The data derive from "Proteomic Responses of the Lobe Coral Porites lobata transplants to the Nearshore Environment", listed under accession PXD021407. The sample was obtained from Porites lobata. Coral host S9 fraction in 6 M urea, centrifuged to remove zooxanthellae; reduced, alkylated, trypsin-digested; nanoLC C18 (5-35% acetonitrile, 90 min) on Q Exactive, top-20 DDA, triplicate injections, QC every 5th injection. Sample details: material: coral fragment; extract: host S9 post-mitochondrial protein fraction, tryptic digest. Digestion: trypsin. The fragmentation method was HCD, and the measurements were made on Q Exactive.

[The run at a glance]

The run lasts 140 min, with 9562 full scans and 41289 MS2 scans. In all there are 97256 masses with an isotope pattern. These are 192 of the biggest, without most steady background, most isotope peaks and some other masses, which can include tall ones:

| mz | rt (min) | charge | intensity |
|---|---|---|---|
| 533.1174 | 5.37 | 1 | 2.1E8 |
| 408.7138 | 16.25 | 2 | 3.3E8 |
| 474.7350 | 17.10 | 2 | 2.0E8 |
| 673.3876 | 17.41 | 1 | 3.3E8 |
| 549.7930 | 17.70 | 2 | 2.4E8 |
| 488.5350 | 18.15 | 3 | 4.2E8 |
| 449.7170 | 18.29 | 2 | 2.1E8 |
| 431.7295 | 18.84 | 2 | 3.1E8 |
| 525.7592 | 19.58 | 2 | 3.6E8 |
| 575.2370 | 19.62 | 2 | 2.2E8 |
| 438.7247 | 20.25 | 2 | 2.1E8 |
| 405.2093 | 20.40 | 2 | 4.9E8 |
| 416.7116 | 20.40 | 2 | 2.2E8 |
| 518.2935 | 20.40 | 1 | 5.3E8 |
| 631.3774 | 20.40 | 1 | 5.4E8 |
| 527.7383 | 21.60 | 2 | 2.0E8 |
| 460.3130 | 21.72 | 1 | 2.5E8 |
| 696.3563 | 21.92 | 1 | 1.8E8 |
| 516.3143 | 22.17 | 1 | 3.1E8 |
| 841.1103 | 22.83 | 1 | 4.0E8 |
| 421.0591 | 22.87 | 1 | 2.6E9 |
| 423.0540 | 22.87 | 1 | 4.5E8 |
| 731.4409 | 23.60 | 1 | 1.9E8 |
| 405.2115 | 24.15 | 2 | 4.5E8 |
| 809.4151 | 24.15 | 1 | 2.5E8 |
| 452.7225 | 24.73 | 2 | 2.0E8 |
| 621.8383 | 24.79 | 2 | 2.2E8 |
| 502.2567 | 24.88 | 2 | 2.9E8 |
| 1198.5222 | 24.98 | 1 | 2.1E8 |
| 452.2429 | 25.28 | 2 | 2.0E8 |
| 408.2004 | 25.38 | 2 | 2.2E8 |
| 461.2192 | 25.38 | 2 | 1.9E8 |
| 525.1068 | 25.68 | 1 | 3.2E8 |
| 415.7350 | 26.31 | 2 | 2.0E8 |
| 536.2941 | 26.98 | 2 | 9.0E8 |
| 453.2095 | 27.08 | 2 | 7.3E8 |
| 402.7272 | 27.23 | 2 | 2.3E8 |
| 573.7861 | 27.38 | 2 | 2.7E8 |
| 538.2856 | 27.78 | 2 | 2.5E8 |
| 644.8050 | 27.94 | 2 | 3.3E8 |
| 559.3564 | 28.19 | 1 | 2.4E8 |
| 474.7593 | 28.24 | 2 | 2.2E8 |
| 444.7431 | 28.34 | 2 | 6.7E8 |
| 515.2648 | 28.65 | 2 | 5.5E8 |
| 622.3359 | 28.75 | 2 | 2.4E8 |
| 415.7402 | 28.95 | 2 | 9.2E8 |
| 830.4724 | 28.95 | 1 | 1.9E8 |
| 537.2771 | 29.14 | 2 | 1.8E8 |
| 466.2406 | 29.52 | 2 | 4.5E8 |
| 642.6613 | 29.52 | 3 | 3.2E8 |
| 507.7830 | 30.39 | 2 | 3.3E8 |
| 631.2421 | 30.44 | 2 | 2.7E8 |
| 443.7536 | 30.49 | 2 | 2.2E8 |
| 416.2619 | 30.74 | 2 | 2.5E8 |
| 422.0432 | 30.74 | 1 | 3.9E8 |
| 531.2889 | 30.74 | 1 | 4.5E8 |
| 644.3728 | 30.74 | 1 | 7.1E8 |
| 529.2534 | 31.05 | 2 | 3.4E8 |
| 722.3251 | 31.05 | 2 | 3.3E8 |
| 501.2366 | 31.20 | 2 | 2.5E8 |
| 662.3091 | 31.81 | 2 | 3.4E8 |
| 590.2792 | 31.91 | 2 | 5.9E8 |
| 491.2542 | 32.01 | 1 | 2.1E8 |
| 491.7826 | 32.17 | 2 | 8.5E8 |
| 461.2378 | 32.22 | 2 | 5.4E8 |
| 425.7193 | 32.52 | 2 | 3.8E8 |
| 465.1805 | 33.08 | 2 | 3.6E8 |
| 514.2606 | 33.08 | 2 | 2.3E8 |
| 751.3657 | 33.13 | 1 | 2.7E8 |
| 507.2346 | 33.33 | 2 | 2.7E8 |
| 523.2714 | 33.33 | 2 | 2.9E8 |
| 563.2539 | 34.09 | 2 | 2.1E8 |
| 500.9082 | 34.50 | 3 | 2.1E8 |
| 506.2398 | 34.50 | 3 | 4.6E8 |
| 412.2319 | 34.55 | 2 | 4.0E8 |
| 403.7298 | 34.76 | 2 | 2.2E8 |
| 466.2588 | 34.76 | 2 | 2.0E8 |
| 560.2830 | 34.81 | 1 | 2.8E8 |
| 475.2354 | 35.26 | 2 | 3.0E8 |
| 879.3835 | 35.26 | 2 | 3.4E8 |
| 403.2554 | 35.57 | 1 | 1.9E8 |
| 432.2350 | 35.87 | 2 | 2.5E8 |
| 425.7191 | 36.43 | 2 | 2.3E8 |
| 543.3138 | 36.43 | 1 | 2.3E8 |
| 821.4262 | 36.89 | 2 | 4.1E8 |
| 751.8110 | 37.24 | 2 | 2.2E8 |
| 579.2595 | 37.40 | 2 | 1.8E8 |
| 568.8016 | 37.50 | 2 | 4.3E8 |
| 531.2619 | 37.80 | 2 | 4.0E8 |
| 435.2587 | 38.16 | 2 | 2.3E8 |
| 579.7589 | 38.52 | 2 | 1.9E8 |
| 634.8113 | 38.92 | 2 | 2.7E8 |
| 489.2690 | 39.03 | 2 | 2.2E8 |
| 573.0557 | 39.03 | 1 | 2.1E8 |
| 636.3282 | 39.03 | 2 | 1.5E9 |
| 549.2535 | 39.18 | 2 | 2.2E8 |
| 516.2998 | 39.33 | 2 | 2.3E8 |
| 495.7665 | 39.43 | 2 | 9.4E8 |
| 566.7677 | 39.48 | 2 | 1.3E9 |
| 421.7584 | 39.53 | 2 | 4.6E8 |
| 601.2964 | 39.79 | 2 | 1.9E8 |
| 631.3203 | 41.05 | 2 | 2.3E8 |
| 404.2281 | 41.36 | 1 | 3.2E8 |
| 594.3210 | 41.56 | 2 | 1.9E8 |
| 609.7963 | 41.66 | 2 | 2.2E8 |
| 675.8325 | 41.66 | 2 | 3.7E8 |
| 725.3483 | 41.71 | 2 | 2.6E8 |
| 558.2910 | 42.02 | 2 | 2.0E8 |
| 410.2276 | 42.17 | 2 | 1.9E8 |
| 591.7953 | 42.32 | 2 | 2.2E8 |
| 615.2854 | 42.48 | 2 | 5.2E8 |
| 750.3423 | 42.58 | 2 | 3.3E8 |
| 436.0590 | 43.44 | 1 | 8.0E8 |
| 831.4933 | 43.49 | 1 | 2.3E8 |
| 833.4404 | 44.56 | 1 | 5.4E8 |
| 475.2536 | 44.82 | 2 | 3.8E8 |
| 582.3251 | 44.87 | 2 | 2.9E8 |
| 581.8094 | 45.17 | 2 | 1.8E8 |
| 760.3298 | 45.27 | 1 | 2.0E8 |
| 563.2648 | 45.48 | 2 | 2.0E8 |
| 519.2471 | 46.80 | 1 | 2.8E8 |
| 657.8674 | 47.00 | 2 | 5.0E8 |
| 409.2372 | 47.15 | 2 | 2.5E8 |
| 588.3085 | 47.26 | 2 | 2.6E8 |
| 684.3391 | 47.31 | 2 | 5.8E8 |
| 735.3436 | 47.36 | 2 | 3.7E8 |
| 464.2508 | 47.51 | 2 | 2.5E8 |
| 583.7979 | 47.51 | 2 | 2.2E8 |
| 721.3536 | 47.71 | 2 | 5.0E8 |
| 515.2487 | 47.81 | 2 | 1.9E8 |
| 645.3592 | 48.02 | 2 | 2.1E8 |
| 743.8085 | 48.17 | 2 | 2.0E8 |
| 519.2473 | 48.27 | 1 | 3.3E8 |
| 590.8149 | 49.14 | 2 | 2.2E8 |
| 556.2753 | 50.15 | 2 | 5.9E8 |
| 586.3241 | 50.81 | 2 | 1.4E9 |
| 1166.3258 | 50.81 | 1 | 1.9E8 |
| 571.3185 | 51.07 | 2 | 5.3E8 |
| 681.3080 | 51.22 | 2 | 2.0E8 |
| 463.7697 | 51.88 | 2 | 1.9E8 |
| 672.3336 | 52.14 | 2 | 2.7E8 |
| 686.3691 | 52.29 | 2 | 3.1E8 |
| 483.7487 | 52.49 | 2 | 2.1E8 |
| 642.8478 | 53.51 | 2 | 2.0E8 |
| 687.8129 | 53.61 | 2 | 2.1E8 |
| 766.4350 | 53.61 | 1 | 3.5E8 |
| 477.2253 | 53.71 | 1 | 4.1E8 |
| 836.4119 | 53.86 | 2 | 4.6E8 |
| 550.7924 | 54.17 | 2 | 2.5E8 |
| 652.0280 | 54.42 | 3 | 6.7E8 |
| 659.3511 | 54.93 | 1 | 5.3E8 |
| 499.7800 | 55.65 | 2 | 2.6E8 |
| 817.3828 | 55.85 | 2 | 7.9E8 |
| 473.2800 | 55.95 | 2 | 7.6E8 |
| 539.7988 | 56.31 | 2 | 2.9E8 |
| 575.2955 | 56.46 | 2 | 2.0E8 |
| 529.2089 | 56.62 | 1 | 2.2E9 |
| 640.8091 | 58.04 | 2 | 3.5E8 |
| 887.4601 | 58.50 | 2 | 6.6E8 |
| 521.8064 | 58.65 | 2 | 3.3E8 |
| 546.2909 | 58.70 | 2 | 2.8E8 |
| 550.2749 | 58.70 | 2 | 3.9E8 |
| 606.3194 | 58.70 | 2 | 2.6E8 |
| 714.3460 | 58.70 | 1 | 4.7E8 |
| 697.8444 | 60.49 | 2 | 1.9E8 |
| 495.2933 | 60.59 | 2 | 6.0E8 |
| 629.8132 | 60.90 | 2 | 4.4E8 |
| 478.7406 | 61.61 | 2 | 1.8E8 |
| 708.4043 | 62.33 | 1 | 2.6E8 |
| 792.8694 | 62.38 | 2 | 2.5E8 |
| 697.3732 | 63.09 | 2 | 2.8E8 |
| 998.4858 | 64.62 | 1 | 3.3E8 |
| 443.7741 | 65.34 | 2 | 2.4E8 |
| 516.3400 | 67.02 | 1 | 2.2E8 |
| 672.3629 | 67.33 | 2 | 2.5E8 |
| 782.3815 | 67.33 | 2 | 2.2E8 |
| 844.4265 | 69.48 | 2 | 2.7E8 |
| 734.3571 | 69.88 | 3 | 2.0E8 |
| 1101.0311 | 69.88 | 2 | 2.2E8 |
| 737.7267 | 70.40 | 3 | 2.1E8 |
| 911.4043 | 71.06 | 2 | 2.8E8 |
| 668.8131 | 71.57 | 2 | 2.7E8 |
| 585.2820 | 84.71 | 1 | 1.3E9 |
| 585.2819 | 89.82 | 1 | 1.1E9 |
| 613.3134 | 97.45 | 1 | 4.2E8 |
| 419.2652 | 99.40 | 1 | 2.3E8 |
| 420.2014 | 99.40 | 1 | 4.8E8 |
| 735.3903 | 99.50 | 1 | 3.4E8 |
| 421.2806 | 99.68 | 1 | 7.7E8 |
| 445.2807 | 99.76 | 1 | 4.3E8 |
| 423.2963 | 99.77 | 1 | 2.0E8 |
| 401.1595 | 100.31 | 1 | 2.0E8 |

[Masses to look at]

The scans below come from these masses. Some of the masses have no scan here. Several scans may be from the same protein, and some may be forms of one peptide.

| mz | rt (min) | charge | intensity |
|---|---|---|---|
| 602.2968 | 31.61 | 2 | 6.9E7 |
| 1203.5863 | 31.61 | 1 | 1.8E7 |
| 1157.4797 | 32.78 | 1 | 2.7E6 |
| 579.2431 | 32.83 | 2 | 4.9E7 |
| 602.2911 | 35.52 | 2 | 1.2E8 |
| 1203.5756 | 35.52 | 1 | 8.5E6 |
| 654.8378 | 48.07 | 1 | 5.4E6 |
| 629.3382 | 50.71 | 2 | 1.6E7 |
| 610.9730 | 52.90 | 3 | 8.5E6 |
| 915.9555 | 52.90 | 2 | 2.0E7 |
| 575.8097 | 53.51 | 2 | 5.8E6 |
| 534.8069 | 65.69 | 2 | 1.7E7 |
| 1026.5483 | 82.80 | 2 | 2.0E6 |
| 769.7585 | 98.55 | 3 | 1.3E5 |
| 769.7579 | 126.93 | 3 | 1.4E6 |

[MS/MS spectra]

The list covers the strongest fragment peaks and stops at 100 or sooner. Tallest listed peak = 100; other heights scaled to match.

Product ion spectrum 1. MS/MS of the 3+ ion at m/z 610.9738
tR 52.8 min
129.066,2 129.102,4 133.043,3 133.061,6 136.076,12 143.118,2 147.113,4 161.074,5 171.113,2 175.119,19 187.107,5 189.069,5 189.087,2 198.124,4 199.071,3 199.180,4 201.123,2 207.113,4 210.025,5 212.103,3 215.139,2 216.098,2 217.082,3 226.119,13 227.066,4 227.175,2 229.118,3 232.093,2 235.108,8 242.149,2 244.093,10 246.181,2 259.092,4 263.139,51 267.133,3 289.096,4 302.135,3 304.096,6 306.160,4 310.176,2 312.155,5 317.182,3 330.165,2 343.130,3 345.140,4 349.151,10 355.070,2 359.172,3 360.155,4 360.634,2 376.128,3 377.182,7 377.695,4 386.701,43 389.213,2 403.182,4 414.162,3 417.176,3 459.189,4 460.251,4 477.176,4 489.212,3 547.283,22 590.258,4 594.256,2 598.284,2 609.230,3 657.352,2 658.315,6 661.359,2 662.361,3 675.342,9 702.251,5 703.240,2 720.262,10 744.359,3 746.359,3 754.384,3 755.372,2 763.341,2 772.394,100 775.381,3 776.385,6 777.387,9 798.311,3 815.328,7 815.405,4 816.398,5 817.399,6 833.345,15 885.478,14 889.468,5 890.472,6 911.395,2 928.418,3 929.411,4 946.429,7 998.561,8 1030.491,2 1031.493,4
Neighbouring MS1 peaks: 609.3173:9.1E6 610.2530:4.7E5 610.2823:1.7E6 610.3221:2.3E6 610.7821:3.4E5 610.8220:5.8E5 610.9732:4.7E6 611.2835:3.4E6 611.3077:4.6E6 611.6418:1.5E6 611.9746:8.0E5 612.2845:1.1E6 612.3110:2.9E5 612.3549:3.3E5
Fragment assignments:
133.043 imm C(cam)
143.118 internal AV-CO
171.113 internal AV
175.119 y1
189.087 internal TS
198.124 internal PQ-CO
199.180 internal II-CO
216.098 a2
226.119 internal PQ
227.066 b2-NH3
227.175 internal II
242.149 internal QI
244.093 b2
289.096 internal C(+57.02)Q
345.140 b3
376.128 internal SC(+57.02)Q
377.695 y7-H2O^2+
386.701 y7^2+
389.213 y3
414.162 b4-H2O
460.251 y4
477.176 internal QTSC(+57.02)
489.212 internal SC(+57.02)QI
547.283 y5
598.284 internal PQSAVD
658.315 y6-NH3
675.342 y6
702.251 b6-H2O
703.240 b6-NH3
720.262 b6
754.384 y7-H2O
755.372 y7-NH3
772.394 y7
815.328 b7-H2O
833.345 b7
885.478 y8
928.418 b8-H2O
929.411 b8-NH3
946.429 b8
998.561 y9
Match: DQTSC(+57.02)QIIIPQSAVDR [99%]
Source protein: Rab GDP dissociation inhibitor (PLOB_00019207, A0ABN8RGQ6)

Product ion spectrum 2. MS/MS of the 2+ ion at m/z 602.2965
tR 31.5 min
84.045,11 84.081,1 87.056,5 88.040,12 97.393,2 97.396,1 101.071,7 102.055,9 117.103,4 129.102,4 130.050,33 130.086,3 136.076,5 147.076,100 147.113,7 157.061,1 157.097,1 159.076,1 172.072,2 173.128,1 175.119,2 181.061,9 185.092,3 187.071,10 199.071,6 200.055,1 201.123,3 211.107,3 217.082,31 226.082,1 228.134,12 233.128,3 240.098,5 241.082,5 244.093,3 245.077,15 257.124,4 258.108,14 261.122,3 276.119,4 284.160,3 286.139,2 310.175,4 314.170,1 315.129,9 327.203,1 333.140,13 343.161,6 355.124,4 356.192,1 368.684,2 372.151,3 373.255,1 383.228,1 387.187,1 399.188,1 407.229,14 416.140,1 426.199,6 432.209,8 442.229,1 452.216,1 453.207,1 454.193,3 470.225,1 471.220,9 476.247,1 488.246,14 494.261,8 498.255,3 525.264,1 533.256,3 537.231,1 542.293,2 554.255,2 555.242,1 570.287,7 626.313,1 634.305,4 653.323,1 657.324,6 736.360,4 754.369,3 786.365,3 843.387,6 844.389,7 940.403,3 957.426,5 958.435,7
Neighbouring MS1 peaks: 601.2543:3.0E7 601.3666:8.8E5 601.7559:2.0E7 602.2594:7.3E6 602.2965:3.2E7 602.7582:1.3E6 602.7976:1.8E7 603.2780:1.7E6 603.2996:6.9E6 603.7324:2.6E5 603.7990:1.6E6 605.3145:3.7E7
Fragment assignments:
84.045 imm E-H2O
88.040 imm D
101.071 imm Q
102.055 imm E
129.102 internal VG-CO
130.050 y1-NH3
147.076 y1
157.097 internal VG
159.076 internal GE-CO
173.128 internal VT-CO
187.071 internal GE
201.123 internal VT
211.107 b2-NH3
228.134 b2
244.093 internal QD
257.124 internal QQ
258.108 y2-H2O
276.119 y2
286.139 internal VGE
315.129 y3-H2O
333.140 y3
343.161 internal QDV
356.192 b3
372.151 internal QQD
387.187 internal TVGE
432.209 y4
453.207 b4-H2O
454.193 b4-NH3
471.220 b4
533.256 y5
542.293 a5
570.287 b5
634.305 y6
653.323 b6-H2O
754.369 b7-H2O
Match: VQQDVTTVGEQ [99%]
Source protein: Rab GDP dissociation inhibitor (PLOB_00019207, A0ABN8RGQ6)

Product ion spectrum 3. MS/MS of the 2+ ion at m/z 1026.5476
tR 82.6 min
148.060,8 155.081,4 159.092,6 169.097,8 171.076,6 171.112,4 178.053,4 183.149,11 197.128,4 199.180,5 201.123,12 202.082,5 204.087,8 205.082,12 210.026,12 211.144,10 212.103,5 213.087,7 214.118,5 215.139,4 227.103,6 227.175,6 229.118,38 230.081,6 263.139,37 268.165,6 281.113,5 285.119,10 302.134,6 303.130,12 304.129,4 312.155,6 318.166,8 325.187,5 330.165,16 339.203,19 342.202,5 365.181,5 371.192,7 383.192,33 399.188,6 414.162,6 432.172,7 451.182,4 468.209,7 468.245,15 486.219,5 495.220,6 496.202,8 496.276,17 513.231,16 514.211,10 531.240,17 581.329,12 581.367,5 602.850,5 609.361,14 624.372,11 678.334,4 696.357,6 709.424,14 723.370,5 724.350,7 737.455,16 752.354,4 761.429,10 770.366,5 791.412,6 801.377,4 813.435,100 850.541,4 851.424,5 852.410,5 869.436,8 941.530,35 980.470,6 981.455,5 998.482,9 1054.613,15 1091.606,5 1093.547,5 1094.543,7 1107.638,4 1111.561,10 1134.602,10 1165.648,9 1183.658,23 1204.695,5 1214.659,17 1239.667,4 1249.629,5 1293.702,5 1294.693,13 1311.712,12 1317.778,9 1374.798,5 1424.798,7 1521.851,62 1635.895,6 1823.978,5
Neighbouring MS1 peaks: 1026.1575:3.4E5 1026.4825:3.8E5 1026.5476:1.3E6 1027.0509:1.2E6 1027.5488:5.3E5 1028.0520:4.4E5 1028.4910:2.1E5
Fragment assignments:
148.060 y1
155.081 internal PG
171.112 internal GL
183.149 internal PL-CO
199.180 internal LL-CO
201.123 a2
202.082 internal SN
205.082 y2
211.144 internal PL
212.103 internal NP
227.175 internal LL
229.118 b2
268.165 internal PGL
285.119 internal TSN-H2O
303.130 internal TSN
312.155 b3-H2O
318.166 y3
325.187 internal NPL
330.165 b3
339.203 internal PLQ
342.202 internal LDL
371.192 internal LQE
383.192 internal PGLD
399.188 b4-H2O
432.172 internal ETSN
468.245 internal PLQE
496.276 internal PGLDL
513.231 b5-H2O
514.211 b5-NH3
531.240 b5
581.329 internal PLQEL
609.361 internal PGLDLL
709.424 internal PLQELK
723.370 b7-H2O
724.350 b7-NH3
761.429 y14^2+
813.435 y8
851.424 b8-H2O
852.410 b8-NH3
869.436 b8
941.530 y9
980.470 b9-H2O
981.455 b9-NH3
998.482 b9
1054.613 y10
1093.547 b10-H2O
1094.543 b10-NH3
1111.561 b10
1165.648 y11-H2O
1183.658 y11
1239.667 b11
1293.702 y12-H2O
1294.693 y12-NH3
1311.712 y12
1424.798 y13
1521.851 y14
1635.895 y15
1823.978 y17
Match: VETSNPLQELKPGLDLLGE [99%]
Source protein: Rab GDP dissociation inhibitor (PLOB_00019207, A0ABN8RGQ6)

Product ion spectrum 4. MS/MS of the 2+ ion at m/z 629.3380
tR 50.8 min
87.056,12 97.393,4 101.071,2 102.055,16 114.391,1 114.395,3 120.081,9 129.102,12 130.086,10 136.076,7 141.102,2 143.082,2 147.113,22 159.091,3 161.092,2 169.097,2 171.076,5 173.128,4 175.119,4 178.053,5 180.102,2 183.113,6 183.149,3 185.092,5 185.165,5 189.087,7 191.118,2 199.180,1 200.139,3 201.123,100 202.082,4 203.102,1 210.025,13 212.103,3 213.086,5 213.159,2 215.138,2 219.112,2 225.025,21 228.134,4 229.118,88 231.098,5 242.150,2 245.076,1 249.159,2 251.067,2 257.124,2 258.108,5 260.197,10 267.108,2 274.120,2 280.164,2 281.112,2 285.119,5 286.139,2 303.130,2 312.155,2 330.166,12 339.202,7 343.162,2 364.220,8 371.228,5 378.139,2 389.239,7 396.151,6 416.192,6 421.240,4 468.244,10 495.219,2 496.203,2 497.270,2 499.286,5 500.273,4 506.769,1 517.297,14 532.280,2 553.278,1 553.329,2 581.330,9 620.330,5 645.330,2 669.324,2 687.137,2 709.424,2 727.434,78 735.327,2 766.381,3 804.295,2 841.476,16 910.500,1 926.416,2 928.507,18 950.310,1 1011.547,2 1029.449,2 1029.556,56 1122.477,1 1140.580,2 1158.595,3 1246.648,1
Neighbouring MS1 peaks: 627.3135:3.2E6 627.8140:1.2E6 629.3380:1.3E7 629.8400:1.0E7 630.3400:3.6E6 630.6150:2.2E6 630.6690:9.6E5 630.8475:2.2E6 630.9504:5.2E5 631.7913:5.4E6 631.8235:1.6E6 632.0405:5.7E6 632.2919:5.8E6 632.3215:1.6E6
Against scan 3, the neutral mass is about 794.42 Da lighter. Recurring here: that scan's b2 and b3. Moved by the same mass: scan 3's y9 to 147.113 (y1 here), y10 to 260.197 (y2 here), y11 to 389.239 (y3 here), y12 to 517.297 (y4 here), y14 to 727.434 (y6 here).
Fragment assignments:
87.056 imm N
101.071 imm Q
102.055 imm E
129.102 y1-H2O
130.086 y1-NH3
147.113 y1
161.092 internal TS-CO
171.076 internal TS-H2O
189.087 internal TS
201.123 a2
202.082 internal SN
203.102 internal ET-CO
212.103 internal NP
213.086 internal ET-H2O
229.118 b2
231.098 internal ET
242.150 internal LQ
258.108 internal QE
260.197 y2
285.119 internal TSN-H2O
303.130 internal TSN
312.155 b3-H2O
330.166 b3
339.202 internal PLQ
364.220 y6^2+
371.228 y3-H2O
389.239 y3
421.240 y7^2+
468.244 internal PLQE
499.286 y4-H2O
500.273 y4-NH3
506.769 y9-NH3^2+
517.297 y4
581.330 internal PLQEL
620.330 precursor-H2O^2+
709.424 y6-H2O
727.434 y6
841.476 y7
910.500 y8-H2O
928.507 y8
1011.547 y9-H2O
1029.556 y9
1140.580 y10-H2O
1158.595 y10
Match: VETSNPLQELK [99%]
Source protein: Rab GDP dissociation inhibitor (PLOB_00019207, A0ABN8RGQ6)

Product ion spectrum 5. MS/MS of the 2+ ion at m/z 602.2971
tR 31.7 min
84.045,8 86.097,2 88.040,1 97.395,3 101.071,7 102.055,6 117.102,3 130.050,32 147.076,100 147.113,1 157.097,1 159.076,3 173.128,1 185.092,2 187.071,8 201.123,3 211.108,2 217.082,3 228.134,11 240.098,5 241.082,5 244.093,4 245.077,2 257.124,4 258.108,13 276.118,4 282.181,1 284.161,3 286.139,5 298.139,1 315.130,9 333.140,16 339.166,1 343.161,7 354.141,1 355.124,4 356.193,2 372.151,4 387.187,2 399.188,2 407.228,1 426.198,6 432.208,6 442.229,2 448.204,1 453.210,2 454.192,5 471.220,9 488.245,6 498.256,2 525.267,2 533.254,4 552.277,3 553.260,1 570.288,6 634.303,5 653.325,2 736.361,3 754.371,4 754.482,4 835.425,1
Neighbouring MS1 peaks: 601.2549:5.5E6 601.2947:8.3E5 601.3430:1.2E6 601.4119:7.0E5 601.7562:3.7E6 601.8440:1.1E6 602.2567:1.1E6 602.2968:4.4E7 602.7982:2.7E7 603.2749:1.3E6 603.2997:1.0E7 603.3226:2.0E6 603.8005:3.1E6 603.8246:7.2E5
The same precursor as scan 2 and at about the same time. Recurring here: scan 2's b4, b5, y1, y2, y3, y4, y5 and y6.
Fragment assignments:
84.045 imm E-H2O
88.040 imm D
101.071 imm Q
102.055 imm E
130.050 y1-NH3
147.076 y1
157.097 internal VG
159.076 internal GE-CO
173.128 internal VT-CO
187.071 internal GE
201.123 internal VT
211.108 b2-NH3
228.134 b2
244.093 internal QD
257.124 internal QQ
258.108 y2-H2O
276.118 y2
286.139 internal VGE
315.130 y3-H2O
333.140 y3
339.166 b3-NH3
343.161 internal QDV
356.193 b3
372.151 internal QQD
387.187 internal TVGE
432.208 y4
453.210 b4-H2O
454.192 b4-NH3
471.220 b4
533.254 y5
552.277 b5-H2O
553.260 b5-NH3
570.288 b5
634.303 y6
653.325 b6-H2O
754.371 b7-H2O
Match: VQQDVTTVGEQ [99%]
Source protein: Rab GDP dissociation inhibitor (PLOB_00019207, A0ABN8RGQ6)

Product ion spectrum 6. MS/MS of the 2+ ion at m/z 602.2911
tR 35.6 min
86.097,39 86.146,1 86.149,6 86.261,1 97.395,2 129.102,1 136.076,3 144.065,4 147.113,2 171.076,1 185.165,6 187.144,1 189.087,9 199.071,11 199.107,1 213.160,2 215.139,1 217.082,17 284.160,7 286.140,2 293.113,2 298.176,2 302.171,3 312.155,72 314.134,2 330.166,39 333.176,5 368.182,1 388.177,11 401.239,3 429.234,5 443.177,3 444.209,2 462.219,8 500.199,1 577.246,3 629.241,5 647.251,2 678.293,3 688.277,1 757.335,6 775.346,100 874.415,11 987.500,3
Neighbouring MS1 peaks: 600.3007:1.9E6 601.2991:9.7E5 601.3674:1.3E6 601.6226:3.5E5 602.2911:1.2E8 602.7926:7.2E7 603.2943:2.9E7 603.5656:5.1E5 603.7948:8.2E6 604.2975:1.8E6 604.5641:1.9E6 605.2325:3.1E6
Fragment assignments:
86.097 imm L/I
129.102 y1-H2O
147.113 y1
185.165 internal LV-CO
187.144 internal TL-CO
189.087 a2
199.071 b2-H2O
199.107 internal PT
213.160 internal LV
215.139 internal TL
217.082 b2
298.176 internal VPT
302.171 a3
312.155 b3-H2O
314.134 internal PTD
330.166 b3
333.176 y3
388.177 y7^2+
401.239 a4
429.234 b4
443.177 internal PTDE
444.209 y4-H2O
462.219 y4
500.199 internal PTDEG
577.246 y5
629.241 internal PTDEGE
678.293 y6
757.335 y7-H2O
775.346 y7
874.415 y8
987.500 y9
Match: DTLVPTDEGEK [99%]
Source protein: Rab GDP dissociation inhibitor (PLOB_00019207, A0ABN8RGQ6)

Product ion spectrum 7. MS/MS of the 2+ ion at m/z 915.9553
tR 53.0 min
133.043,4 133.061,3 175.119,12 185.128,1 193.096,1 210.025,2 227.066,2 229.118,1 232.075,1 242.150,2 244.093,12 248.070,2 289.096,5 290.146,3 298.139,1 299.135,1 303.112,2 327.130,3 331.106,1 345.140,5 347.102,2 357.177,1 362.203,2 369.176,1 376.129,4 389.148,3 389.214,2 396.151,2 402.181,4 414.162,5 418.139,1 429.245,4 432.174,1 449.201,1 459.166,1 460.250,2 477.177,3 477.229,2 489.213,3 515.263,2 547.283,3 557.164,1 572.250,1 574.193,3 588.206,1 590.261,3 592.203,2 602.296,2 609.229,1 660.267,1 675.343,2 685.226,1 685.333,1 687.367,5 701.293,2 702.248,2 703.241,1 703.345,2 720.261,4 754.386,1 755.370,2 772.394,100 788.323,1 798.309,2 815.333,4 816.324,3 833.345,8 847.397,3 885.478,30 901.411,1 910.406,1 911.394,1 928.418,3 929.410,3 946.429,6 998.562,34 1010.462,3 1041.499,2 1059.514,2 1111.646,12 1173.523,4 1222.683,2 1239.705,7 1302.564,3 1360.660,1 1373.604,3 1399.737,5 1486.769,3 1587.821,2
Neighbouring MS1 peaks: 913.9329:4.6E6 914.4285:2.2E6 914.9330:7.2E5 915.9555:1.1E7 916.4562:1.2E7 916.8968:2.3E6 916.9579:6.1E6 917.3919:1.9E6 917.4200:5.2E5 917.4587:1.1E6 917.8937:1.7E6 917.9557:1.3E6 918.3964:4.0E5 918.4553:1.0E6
Same neutral mass as scan 1, at another charge and at about the same time. Shared peaks include scan 1's y1, y3, y4, y5, y6, y7, y8 and y9.
Fragment assignments:
133.043 imm C(cam)
175.119 y1
227.066 b2-NH3
242.150 internal QI
244.093 b2
248.070 internal SC(+57.02)
289.096 internal C(+57.02)Q
290.146 y2
327.130 b3-H2O
345.140 b3
376.129 internal SC(+57.02)Q
389.214 y3
402.181 internal C(+57.02)QI
414.162 b4-H2O
432.174 b4
460.250 y4
477.177 internal QTSC(+57.02)
489.213 internal SC(+57.02)QI
515.263 internal C(+57.02)QII
547.283 y5
574.193 b5-H2O
592.203 b5
675.343 y6
702.248 b6-H2O
703.241 b6-NH3
720.261 b6
754.386 y7-H2O
755.370 y7-NH3
772.394 y7
815.333 b7-H2O
816.324 b7-NH3
833.345 b7
885.478 y8
928.418 b8-H2O
929.410 b8-NH3
946.429 b8
998.562 y9
1041.499 b9-H2O
1059.514 b9
1111.646 y10
1222.683 y11-NH3
1239.705 y11
1399.737 y12
1486.769 y13
1587.821 y14
Match: DQTSC(+57.02)QIIIPQSAVDR [99%]
Source protein: Rab GDP dissociation inhibitor (PLOB_00019207, A0ABN8RGQ6)

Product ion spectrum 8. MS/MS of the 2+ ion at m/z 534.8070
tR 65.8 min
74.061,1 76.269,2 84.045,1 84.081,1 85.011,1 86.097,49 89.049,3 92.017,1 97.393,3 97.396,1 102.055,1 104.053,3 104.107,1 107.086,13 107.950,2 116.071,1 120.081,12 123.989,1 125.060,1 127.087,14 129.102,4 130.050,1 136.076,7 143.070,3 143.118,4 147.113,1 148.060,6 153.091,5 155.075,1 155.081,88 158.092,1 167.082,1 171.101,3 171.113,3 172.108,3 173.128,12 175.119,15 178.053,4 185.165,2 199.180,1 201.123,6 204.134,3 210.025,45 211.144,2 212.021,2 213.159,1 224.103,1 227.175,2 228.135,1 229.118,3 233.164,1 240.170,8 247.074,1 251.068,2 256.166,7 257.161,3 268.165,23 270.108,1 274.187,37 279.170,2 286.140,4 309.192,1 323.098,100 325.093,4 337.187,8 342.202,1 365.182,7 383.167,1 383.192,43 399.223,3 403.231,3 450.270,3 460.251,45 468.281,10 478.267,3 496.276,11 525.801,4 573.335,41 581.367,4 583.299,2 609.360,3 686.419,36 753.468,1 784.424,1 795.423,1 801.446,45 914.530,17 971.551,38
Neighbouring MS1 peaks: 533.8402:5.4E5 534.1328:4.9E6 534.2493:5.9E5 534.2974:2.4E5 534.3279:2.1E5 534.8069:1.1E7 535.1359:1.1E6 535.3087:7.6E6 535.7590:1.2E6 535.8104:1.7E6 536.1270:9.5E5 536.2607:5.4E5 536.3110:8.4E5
Fragment assignments:
84.045 imm E-H2O
86.097 imm L/I
102.055 imm E
127.087 a2
143.118 internal GL-CO
155.081 b2
158.092 y1-NH3
171.113 internal GL
175.119 y1
199.180 internal LL-CO
201.123 internal LD-CO
227.175 internal LL
229.118 internal LD
240.170 a3
257.161 y2-NH3
268.165 b3
274.187 y2
286.140 internal GLD
342.202 internal LDL
365.182 b4-H2O
383.192 b4
399.223 internal GLDL
403.231 y3
460.251 y4
468.281 a5
478.267 b5-H2O
496.276 b5
525.801 precursor-H2O^2+
573.335 y5
581.367 a6
609.360 b6
686.419 y6
784.424 y7-NH3
795.423 b8
801.446 y7
914.530 y8
971.551 y9
Match: PGLDLLGEVR [99%]
Source protein: Rab GDP dissociation inhibitor (PLOB_00019207, A0ABN8RGQ6)

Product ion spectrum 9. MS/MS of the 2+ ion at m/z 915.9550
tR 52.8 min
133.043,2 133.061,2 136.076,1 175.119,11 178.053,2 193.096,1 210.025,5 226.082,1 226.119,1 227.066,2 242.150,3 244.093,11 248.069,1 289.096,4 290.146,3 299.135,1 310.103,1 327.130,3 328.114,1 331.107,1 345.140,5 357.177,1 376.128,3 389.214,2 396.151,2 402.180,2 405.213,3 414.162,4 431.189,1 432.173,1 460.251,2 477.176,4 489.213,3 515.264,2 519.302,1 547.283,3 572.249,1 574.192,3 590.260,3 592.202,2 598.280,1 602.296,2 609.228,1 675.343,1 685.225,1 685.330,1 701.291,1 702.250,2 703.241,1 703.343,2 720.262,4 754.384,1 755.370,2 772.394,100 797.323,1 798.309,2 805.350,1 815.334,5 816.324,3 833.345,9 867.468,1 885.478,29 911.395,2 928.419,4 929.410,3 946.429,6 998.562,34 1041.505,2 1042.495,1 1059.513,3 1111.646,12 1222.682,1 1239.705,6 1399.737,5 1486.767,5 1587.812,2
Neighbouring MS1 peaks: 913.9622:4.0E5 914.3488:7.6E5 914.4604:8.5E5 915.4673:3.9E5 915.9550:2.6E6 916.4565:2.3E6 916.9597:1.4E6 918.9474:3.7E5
The same precursor as scan 7 and at about the same time. Shared peaks include scan 7's y7, y8, y9, y10, y11, y12, y13 and y14.
Fragment assignments:
133.043 imm C(cam)
175.119 y1
226.082 b2-H2O
226.119 internal PQ
227.066 b2-NH3
242.150 internal QI
244.093 b2
248.069 internal SC(+57.02)
289.096 internal C(+57.02)Q
290.146 y2
327.130 b3-H2O
328.114 b3-NH3
345.140 b3
376.128 internal SC(+57.02)Q
389.214 y3
402.180 internal C(+57.02)QI
414.162 b4-H2O
432.173 b4
460.251 y4
477.176 internal QTSC(+57.02)
489.213 internal SC(+57.02)QI
515.264 internal C(+57.02)QII
547.283 y5
574.192 b5-H2O
592.202 b5
598.280 internal PQSAVD
675.343 y6
702.250 b6-H2O
703.241 b6-NH3
720.262 b6
754.384 y7-H2O
755.370 y7-NH3
772.394 y7
805.350 a7
815.334 b7-H2O
816.324 b7-NH3
833.345 b7
867.468 y8-H2O
885.478 y8
928.419 b8-H2O
929.410 b8-NH3
946.429 b8
998.562 y9
1041.505 b9-H2O
1042.495 b9-NH3
1059.513 b9
1111.646 y10
1222.682 y11-NH3
1239.705 y11
1399.737 y12
1486.767 y13
1587.812 y14
Match: DQTSC(+57.02)QIIIPQSAVDR [99%]
Source protein: Rab GDP dissociation inhibitor (PLOB_00019207, A0ABN8RGQ6)

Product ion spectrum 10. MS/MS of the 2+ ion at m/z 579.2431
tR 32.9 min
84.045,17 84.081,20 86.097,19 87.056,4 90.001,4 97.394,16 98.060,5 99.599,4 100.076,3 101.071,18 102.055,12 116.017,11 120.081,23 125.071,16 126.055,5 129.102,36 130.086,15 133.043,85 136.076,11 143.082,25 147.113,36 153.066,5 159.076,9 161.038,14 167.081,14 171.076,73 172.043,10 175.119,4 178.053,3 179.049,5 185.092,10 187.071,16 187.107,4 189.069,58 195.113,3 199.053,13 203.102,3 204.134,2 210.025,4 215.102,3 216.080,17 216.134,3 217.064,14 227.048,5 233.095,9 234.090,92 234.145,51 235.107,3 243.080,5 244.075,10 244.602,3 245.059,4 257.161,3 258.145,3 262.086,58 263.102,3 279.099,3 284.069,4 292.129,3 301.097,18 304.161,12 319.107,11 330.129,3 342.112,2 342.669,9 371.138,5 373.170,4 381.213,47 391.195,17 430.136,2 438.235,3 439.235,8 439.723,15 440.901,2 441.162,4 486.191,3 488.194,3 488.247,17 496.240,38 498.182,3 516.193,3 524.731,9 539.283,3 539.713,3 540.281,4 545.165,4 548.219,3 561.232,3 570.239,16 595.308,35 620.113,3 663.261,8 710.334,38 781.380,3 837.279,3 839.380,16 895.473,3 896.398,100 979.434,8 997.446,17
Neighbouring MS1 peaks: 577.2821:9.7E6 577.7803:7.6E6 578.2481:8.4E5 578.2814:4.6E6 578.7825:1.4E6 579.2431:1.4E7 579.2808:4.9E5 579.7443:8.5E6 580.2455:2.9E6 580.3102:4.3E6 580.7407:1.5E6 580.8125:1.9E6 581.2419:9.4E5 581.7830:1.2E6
Fragment assignments:
84.045 imm E-H2O
84.081 imm K-NH3
102.055 imm E
120.081 imm F
129.102 y1-H2O
130.086 y1-NH3
133.043 a1
147.113 y1
159.076 internal TG
187.071 internal GE
187.107 internal DV-CO
215.102 internal DV
216.134 y2-H2O
234.090 a2
234.145 y2
235.107 internal FS
244.075 b2-H2O
262.086 b2
263.102 internal DF
301.097 b3-H2O
319.107 b3
330.129 internal DVD
381.213 y3
430.136 b4-H2O
496.240 y4
545.165 b5-H2O
570.239 precursor-H2O^2+
595.308 y5
710.334 y6
839.380 y7
896.398 y8
979.434 y9-H2O
997.446 y9
Match: C(+57.02)TGEDVDFSK [99%]
Source protein: Rab GDP dissociation inhibitor (PLOB_00019207, A0ABN8RGQ6)

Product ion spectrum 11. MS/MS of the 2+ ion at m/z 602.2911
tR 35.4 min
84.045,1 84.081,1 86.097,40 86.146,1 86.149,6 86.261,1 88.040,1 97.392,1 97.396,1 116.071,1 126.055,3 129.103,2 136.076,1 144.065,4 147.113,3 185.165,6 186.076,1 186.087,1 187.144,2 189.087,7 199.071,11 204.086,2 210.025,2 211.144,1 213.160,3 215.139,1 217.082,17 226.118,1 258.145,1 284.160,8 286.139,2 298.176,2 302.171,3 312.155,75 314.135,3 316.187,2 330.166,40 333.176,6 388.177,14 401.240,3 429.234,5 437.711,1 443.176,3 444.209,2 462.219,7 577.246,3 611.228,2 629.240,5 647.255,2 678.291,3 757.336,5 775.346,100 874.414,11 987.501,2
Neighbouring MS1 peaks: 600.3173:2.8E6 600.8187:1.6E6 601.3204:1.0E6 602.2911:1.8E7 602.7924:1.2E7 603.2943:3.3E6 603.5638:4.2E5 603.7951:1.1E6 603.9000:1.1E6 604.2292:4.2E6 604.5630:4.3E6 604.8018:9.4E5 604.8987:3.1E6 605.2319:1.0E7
Same precursor as scan 6 and at about the same time. Recurring here: scan 6's y3, y4, y5, y6, y7, y7^2+, y8 and y9.
Fragment assignments:
84.045 imm E-H2O
84.081 imm K-NH3
86.097 imm L/I
88.040 a1
129.103 y1-H2O
147.113 y1
185.165 internal LV-CO
187.144 internal TL-CO
189.087 a2
199.071 b2-H2O
213.160 internal LV
215.139 internal TL
217.082 b2
258.145 y2-H2O
298.176 internal VPT
302.171 a3
312.155 b3-H2O
314.135 internal PTD
330.166 b3
333.176 y3
388.177 y7^2+
401.240 a4
429.234 b4
437.711 y8^2+
443.176 internal PTDE
444.209 y4-H2O
462.219 y4
577.246 y5
629.240 internal PTDEGE
678.291 y6
757.336 y7-H2O
775.346 y7
874.414 y8
987.501 y9
Match: DTLVPTDEGEK [99%]
Source protein: Rab GDP dissociation inhibitor (PLOB_00019207, A0ABN8RGQ6)

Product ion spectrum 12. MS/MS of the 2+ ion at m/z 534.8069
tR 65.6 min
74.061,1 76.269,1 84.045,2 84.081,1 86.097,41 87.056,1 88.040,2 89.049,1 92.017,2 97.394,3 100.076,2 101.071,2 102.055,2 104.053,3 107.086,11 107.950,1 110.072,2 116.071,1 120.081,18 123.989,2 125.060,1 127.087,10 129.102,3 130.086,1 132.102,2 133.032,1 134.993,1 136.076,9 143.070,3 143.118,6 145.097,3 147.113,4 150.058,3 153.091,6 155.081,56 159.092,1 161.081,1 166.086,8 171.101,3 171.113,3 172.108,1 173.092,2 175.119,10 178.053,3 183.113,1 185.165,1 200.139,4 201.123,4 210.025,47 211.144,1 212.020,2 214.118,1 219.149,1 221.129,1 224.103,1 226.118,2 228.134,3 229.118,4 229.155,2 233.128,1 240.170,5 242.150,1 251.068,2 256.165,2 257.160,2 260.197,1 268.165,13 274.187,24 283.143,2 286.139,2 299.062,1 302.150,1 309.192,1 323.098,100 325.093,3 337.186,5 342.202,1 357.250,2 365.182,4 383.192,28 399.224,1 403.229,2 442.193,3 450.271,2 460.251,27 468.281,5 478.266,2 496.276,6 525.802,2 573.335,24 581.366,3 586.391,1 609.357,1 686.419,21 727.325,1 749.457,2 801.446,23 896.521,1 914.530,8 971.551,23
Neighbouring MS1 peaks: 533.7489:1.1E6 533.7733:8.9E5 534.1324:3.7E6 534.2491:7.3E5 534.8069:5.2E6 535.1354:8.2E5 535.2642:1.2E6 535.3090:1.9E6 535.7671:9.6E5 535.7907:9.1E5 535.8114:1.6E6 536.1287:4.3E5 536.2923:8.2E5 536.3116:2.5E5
Same precursor as scan 8 and at about the same time. The peaks in common include that scan's y2, y3, y4, y5, y6, y7, y8 and y9.
Fragment assignments:
84.045 imm E-H2O
86.097 imm L/I
88.040 imm D
102.055 imm E
127.087 a2
143.118 internal GL-CO
155.081 b2
171.113 internal GL
175.119 y1
201.123 internal LD-CO
229.118 internal LD
240.170 a3
257.160 y2-NH3
268.165 b3
274.187 y2
286.139 internal GLD
342.202 internal LDL
365.182 b4-H2O
383.192 b4
399.224 internal GLDL
403.229 y3
460.251 y4
468.281 a5
478.266 b5-H2O
496.276 b5
525.802 precursor-H2O^2+
573.335 y5
581.366 a6
609.357 b6
686.419 y6
801.446 y7
896.521 y8-H2O
914.530 y8
971.551 y9
Match: PGLDLLGEVR [99%]
Source protein: Rab GDP dissociation inhibitor (PLOB_00019207, A0ABN8RGQ6)

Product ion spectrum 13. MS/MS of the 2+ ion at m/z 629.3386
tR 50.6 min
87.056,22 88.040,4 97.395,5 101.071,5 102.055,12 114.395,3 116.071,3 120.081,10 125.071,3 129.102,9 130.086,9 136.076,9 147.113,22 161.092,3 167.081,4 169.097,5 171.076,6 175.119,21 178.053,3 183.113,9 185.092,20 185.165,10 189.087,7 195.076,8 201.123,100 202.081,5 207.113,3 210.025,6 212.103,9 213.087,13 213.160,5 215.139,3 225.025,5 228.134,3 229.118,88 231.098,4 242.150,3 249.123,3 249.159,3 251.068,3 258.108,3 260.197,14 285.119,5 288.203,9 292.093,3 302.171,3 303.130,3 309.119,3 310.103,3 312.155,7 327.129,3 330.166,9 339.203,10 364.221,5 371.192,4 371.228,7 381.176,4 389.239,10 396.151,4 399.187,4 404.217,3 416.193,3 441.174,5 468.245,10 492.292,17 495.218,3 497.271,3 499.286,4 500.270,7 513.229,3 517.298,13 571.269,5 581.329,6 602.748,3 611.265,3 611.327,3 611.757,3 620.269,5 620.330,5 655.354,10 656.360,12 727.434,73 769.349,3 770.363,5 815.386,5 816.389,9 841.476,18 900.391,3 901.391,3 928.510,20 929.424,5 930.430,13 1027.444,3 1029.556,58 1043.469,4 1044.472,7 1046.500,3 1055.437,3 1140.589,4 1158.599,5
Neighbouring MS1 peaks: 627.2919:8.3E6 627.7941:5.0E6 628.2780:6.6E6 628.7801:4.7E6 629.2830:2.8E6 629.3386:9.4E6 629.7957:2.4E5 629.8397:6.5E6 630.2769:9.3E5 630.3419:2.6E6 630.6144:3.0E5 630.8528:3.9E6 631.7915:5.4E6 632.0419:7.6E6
The same precursor as scan 4 and at about the same time. Shared peaks include that scan's y3, y4, y6, y6^2+, y7, y8, y9 and y10.
Fragment assignments:
87.056 imm N
101.071 imm Q
102.055 imm E
129.102 y1-H2O
130.086 y1-NH3
147.113 y1
161.092 internal TS-CO
171.076 internal TS-H2O
189.087 internal TS
201.123 a2
202.081 internal SN
212.103 internal NP
213.087 internal ET-H2O
229.118 b2
231.098 internal ET
242.150 internal LQ
258.108 internal QE
260.197 y2
285.119 internal TSN-H2O
302.171 a3
303.130 internal TSN
312.155 b3-H2O
330.166 b3
339.203 internal PLQ
364.221 y6^2+
371.192 internal LQE
371.228 y3-H2O
389.239 y3
399.187 b4-H2O
468.245 internal PLQE
499.286 y4-H2O
500.270 y4-NH3
513.229 b5-H2O
517.298 y4
581.329 internal PLQEL
611.265 b6-NH3
620.330 precursor-H2O^2+
727.434 y6
841.476 y7
928.510 y8
1029.556 y9
1140.589 y10-H2O
1158.599 y10
Match: VETSNPLQELK [99%]
Source protein: Rab GDP dissociation inhibitor (PLOB_00019207, A0ABN8RGQ6)

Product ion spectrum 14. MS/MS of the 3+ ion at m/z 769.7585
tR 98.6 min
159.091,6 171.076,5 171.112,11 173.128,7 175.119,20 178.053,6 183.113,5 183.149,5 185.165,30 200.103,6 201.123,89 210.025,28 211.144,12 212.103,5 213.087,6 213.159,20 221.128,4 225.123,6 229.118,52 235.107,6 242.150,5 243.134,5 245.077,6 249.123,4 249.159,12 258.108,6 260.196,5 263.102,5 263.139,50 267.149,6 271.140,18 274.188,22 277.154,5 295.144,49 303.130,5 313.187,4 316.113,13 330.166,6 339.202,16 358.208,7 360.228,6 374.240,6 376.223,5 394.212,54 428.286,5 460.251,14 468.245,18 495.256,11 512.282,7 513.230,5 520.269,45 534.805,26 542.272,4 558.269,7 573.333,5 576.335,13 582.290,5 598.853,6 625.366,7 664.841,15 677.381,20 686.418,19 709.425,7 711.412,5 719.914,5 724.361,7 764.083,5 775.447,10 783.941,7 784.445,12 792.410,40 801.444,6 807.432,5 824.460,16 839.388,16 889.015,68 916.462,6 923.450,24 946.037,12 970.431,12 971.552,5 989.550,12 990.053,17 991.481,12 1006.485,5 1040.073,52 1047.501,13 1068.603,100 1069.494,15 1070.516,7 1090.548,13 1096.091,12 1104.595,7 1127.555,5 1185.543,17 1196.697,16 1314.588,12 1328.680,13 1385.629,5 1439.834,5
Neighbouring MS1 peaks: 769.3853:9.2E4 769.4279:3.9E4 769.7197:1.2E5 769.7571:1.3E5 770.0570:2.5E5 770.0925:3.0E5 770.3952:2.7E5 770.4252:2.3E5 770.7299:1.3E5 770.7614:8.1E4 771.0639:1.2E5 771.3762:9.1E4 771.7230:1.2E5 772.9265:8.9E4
Relative to scan 3, the neutral mass is about 255.17 Da heavier. Shared peaks include that scan's b2 and b3. Moved by the same mass, divided by the ion's charge: scan 3's y2 to 460.251 (y4 here), y3 to 573.333 (y5 here), y8 to 1068.603 (y10 here), y9 to 1196.697 (y11 here), y14^2+ to 889.015 (y16^2+ here).
Fragment assignments:
175.119 y1
201.123 a2
229.118 b2
274.188 y2
303.130 internal TSN
330.166 b3
339.202 internal PLQ
460.251 y4
468.245 internal PLQE
513.230 b5-H2O
534.805 y10^2+
573.333 y5
598.853 y11^2+
686.418 y6
709.425 internal PLQELK
719.914 y13^2+
764.083 precursor-NH3^3+
783.941 y14^2+
784.445 y14^2+ isotope
801.444 y7
889.015 y16^2+
946.037 y17^2+
971.552 y9
989.550 y18^2+
990.053 y18^2+ isotope
1040.073 y19^2+
1068.603 y10
1096.091 y20-NH3^2+
1104.595 y20^2+
1196.697 y11
Match: VETSNPLQELKPGLDLLGEVR [99%]
Source protein: Rab GDP dissociation inhibitor (PLOB_00019207, A0ABN8RGQ6)

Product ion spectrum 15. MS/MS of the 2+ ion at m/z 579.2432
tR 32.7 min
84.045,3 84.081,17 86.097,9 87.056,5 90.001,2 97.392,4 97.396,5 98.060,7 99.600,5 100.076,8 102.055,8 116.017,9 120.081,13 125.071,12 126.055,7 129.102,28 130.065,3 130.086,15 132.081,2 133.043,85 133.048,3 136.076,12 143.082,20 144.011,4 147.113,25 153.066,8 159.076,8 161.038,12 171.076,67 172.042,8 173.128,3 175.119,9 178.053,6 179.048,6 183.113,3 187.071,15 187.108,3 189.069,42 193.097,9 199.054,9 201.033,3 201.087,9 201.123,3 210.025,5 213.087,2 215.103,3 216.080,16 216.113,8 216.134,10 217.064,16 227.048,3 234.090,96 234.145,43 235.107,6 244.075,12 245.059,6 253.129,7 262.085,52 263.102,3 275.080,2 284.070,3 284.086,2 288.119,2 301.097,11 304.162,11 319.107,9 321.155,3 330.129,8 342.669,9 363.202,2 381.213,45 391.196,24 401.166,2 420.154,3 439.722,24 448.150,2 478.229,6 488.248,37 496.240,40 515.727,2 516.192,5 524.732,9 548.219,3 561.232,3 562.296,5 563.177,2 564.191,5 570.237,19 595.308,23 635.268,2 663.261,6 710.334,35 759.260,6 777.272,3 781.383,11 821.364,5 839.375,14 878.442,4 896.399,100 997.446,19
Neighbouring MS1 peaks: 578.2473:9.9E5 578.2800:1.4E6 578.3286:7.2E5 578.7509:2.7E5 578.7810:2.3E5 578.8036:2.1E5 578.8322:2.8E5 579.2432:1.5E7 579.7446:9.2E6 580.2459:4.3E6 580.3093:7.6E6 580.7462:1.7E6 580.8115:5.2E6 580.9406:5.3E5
Same precursor as scan 10 and at about the same time. Recurring here: that scan's y2, y3, y4, y5, y6, y7, y8 and y9.
Fragment assignments:
84.045 imm E-H2O
84.081 imm K-NH3
102.055 imm E
120.081 imm F
129.102 y1-H2O
130.086 y1-NH3
133.043 a1
147.113 y1
159.076 internal TG
187.071 internal GE
187.108 internal DV-CO
215.103 internal DV
216.134 y2-H2O
234.090 a2
234.145 y2
235.107 internal FS
244.075 b2-H2O
262.085 b2
263.102 internal DF
288.119 internal TGE
301.097 b3-H2O
319.107 b3
330.129 internal DVD
363.202 y3-H2O
381.213 y3
401.166 internal GEDV
420.154 a4
448.150 b4
478.229 y4-H2O
496.240 y4
563.177 b5
570.237 precursor-H2O^2+
595.308 y5
710.334 y6
759.260 b7-H2O
777.272 b7
821.364 y7-H2O
839.375 y7
896.399 y8
997.446 y9
Match: C(+57.02)TGEDVDFSK [99%]
Source protein: Rab GDP dissociation inhibitor (PLOB_00019207, A0ABN8RGQ6)

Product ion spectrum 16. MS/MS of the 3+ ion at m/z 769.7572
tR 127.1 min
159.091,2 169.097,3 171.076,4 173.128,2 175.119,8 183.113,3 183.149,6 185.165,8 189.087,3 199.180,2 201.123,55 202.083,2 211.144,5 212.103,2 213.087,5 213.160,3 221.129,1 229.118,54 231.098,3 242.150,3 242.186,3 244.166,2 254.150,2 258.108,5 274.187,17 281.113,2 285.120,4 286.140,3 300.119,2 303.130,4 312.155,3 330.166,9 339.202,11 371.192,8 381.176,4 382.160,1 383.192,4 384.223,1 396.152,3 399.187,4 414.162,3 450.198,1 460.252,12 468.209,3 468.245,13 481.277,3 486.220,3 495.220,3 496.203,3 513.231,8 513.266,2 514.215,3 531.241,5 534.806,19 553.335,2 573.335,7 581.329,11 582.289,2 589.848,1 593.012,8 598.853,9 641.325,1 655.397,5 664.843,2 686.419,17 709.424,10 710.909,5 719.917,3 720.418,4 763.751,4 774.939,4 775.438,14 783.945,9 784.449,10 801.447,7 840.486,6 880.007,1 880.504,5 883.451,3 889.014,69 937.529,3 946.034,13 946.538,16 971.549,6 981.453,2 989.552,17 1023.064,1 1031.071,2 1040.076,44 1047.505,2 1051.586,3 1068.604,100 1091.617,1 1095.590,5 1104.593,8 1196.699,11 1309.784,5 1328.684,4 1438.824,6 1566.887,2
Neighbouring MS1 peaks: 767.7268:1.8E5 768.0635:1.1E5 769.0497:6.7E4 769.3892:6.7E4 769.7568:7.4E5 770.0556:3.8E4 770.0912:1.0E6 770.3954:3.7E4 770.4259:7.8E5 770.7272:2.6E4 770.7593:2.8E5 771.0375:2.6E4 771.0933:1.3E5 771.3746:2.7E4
The same precursor as scan 14, but 29 min later. Shared peaks include scan 14's y11^2+, y13^2+, y14^2+, y16^2+, y17^2+, y18^2+, y19^2+ and y20^2+.
Fragment assignments:
171.076 internal TS-H2O
175.119 y1
183.149 internal PL-CO
189.087 internal TS
201.123 a2
202.083 internal SN
211.144 internal PL
212.103 internal NP
213.087 internal ET-H2O
229.118 b2
231.098 internal ET
242.150 internal LQ
242.186 internal LK
258.108 internal QE
274.187 y2
285.120 internal TSN-H2O
286.140 internal GLD
303.130 internal TSN
312.155 b3-H2O
330.166 b3
339.202 internal PLQ
371.192 internal LQE
383.192 internal PGLD
399.187 b4-H2O
460.252 y4
468.245 internal PLQE
513.231 b5-H2O
514.215 b5-NH3
531.241 b5
534.806 y10^2+
573.335 y5
581.329 internal PLQEL
589.848 y11-H2O^2+
598.853 y11^2+
655.397 y12^2+
686.419 y6
709.424 internal PLQELK
710.909 y13-H2O^2+
719.917 y13^2+
720.418 y13^2+ isotope
763.751 precursor-H2O^3+
774.939 y14-H2O^2+
775.438 y14-NH3^2+
783.945 y14^2+
784.449 y14^2+ isotope
801.447 y7
840.486 y15^2+
880.007 y16-H2O^2+
880.504 y16-NH3^2+
889.014 y16^2+
937.529 y17-NH3^2+
946.034 y17^2+
946.538 y17^2+ isotope
971.549 y9
981.453 b9-NH3
989.552 y18^2+
1031.071 y19-H2O^2+
1040.076 y19^2+
1051.586 y10-NH3
1068.604 y10
1095.590 y20-H2O^2+
1104.593 y20^2+
1196.699 y11
1309.784 y12
1438.824 y13
1566.887 y14
Match: VETSNPLQELKPGLDLLGEVR [99%]
Source protein: Rab GDP dissociation inhibitor (PLOB_00019207, A0ABN8RGQ6)

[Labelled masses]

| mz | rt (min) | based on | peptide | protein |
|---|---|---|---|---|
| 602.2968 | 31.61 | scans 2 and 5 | VQQDVTTVGEQ | Rab GDP dissociation inhibitor (A0ABN8RGQ6) |
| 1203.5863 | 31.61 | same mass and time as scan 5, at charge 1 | VQQDVTTVGEQ | Rab GDP dissociation inhibitor (A0ABN8RGQ6) |
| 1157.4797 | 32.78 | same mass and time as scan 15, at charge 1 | C(+57.02)TGEDVDFSK | Rab GDP dissociation inhibitor (A0ABN8RGQ6) |
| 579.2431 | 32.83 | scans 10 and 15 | C(+57.02)TGEDVDFSK | Rab GDP dissociation inhibitor (A0ABN8RGQ6) |
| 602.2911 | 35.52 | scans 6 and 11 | DTLVPTDEGEK | Rab GDP dissociation inhibitor (A0ABN8RGQ6) |
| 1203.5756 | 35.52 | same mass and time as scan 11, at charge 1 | DTLVPTDEGEK | Rab GDP dissociation inhibitor (A0ABN8RGQ6) |
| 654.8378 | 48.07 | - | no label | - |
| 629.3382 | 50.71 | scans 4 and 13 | VETSNPLQELK | Rab GDP dissociation inhibitor (A0ABN8RGQ6) |
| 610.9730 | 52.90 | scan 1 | DQTSC(+57.02)QIIIPQSAVDR | Rab GDP dissociation inhibitor (A0ABN8RGQ6) |
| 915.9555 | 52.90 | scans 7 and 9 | DQTSC(+57.02)QIIIPQSAVDR | Rab GDP dissociation inhibitor (A0ABN8RGQ6) |
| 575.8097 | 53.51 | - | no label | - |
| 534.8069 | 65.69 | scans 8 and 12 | PGLDLLGEVR | Rab GDP dissociation inhibitor (A0ABN8RGQ6) |
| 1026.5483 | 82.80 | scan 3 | VETSNPLQELKPGLDLLGE | Rab GDP dissociation inhibitor (A0ABN8RGQ6) |
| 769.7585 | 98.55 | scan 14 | VETSNPLQELKPGLDLLGEVR | Rab GDP dissociation inhibitor (A0ABN8RGQ6) |
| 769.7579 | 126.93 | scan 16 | VETSNPLQELKPGLDLLGEVR | Rab GDP dissociation inhibitor (A0ABN8RGQ6) |

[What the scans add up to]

- Scans 1, 2, 3, 4, 5, 6, 7, 8, 9, 10, 11, 12, 13, 14, 15 and 16: 8 peptides of Rab GDP dissociation inhibitor (PLOB_00019207, A0ABN8RGQ6). These scans cover residues 317-332, 361-381, 389-399 and 428-448 of its 448 residues.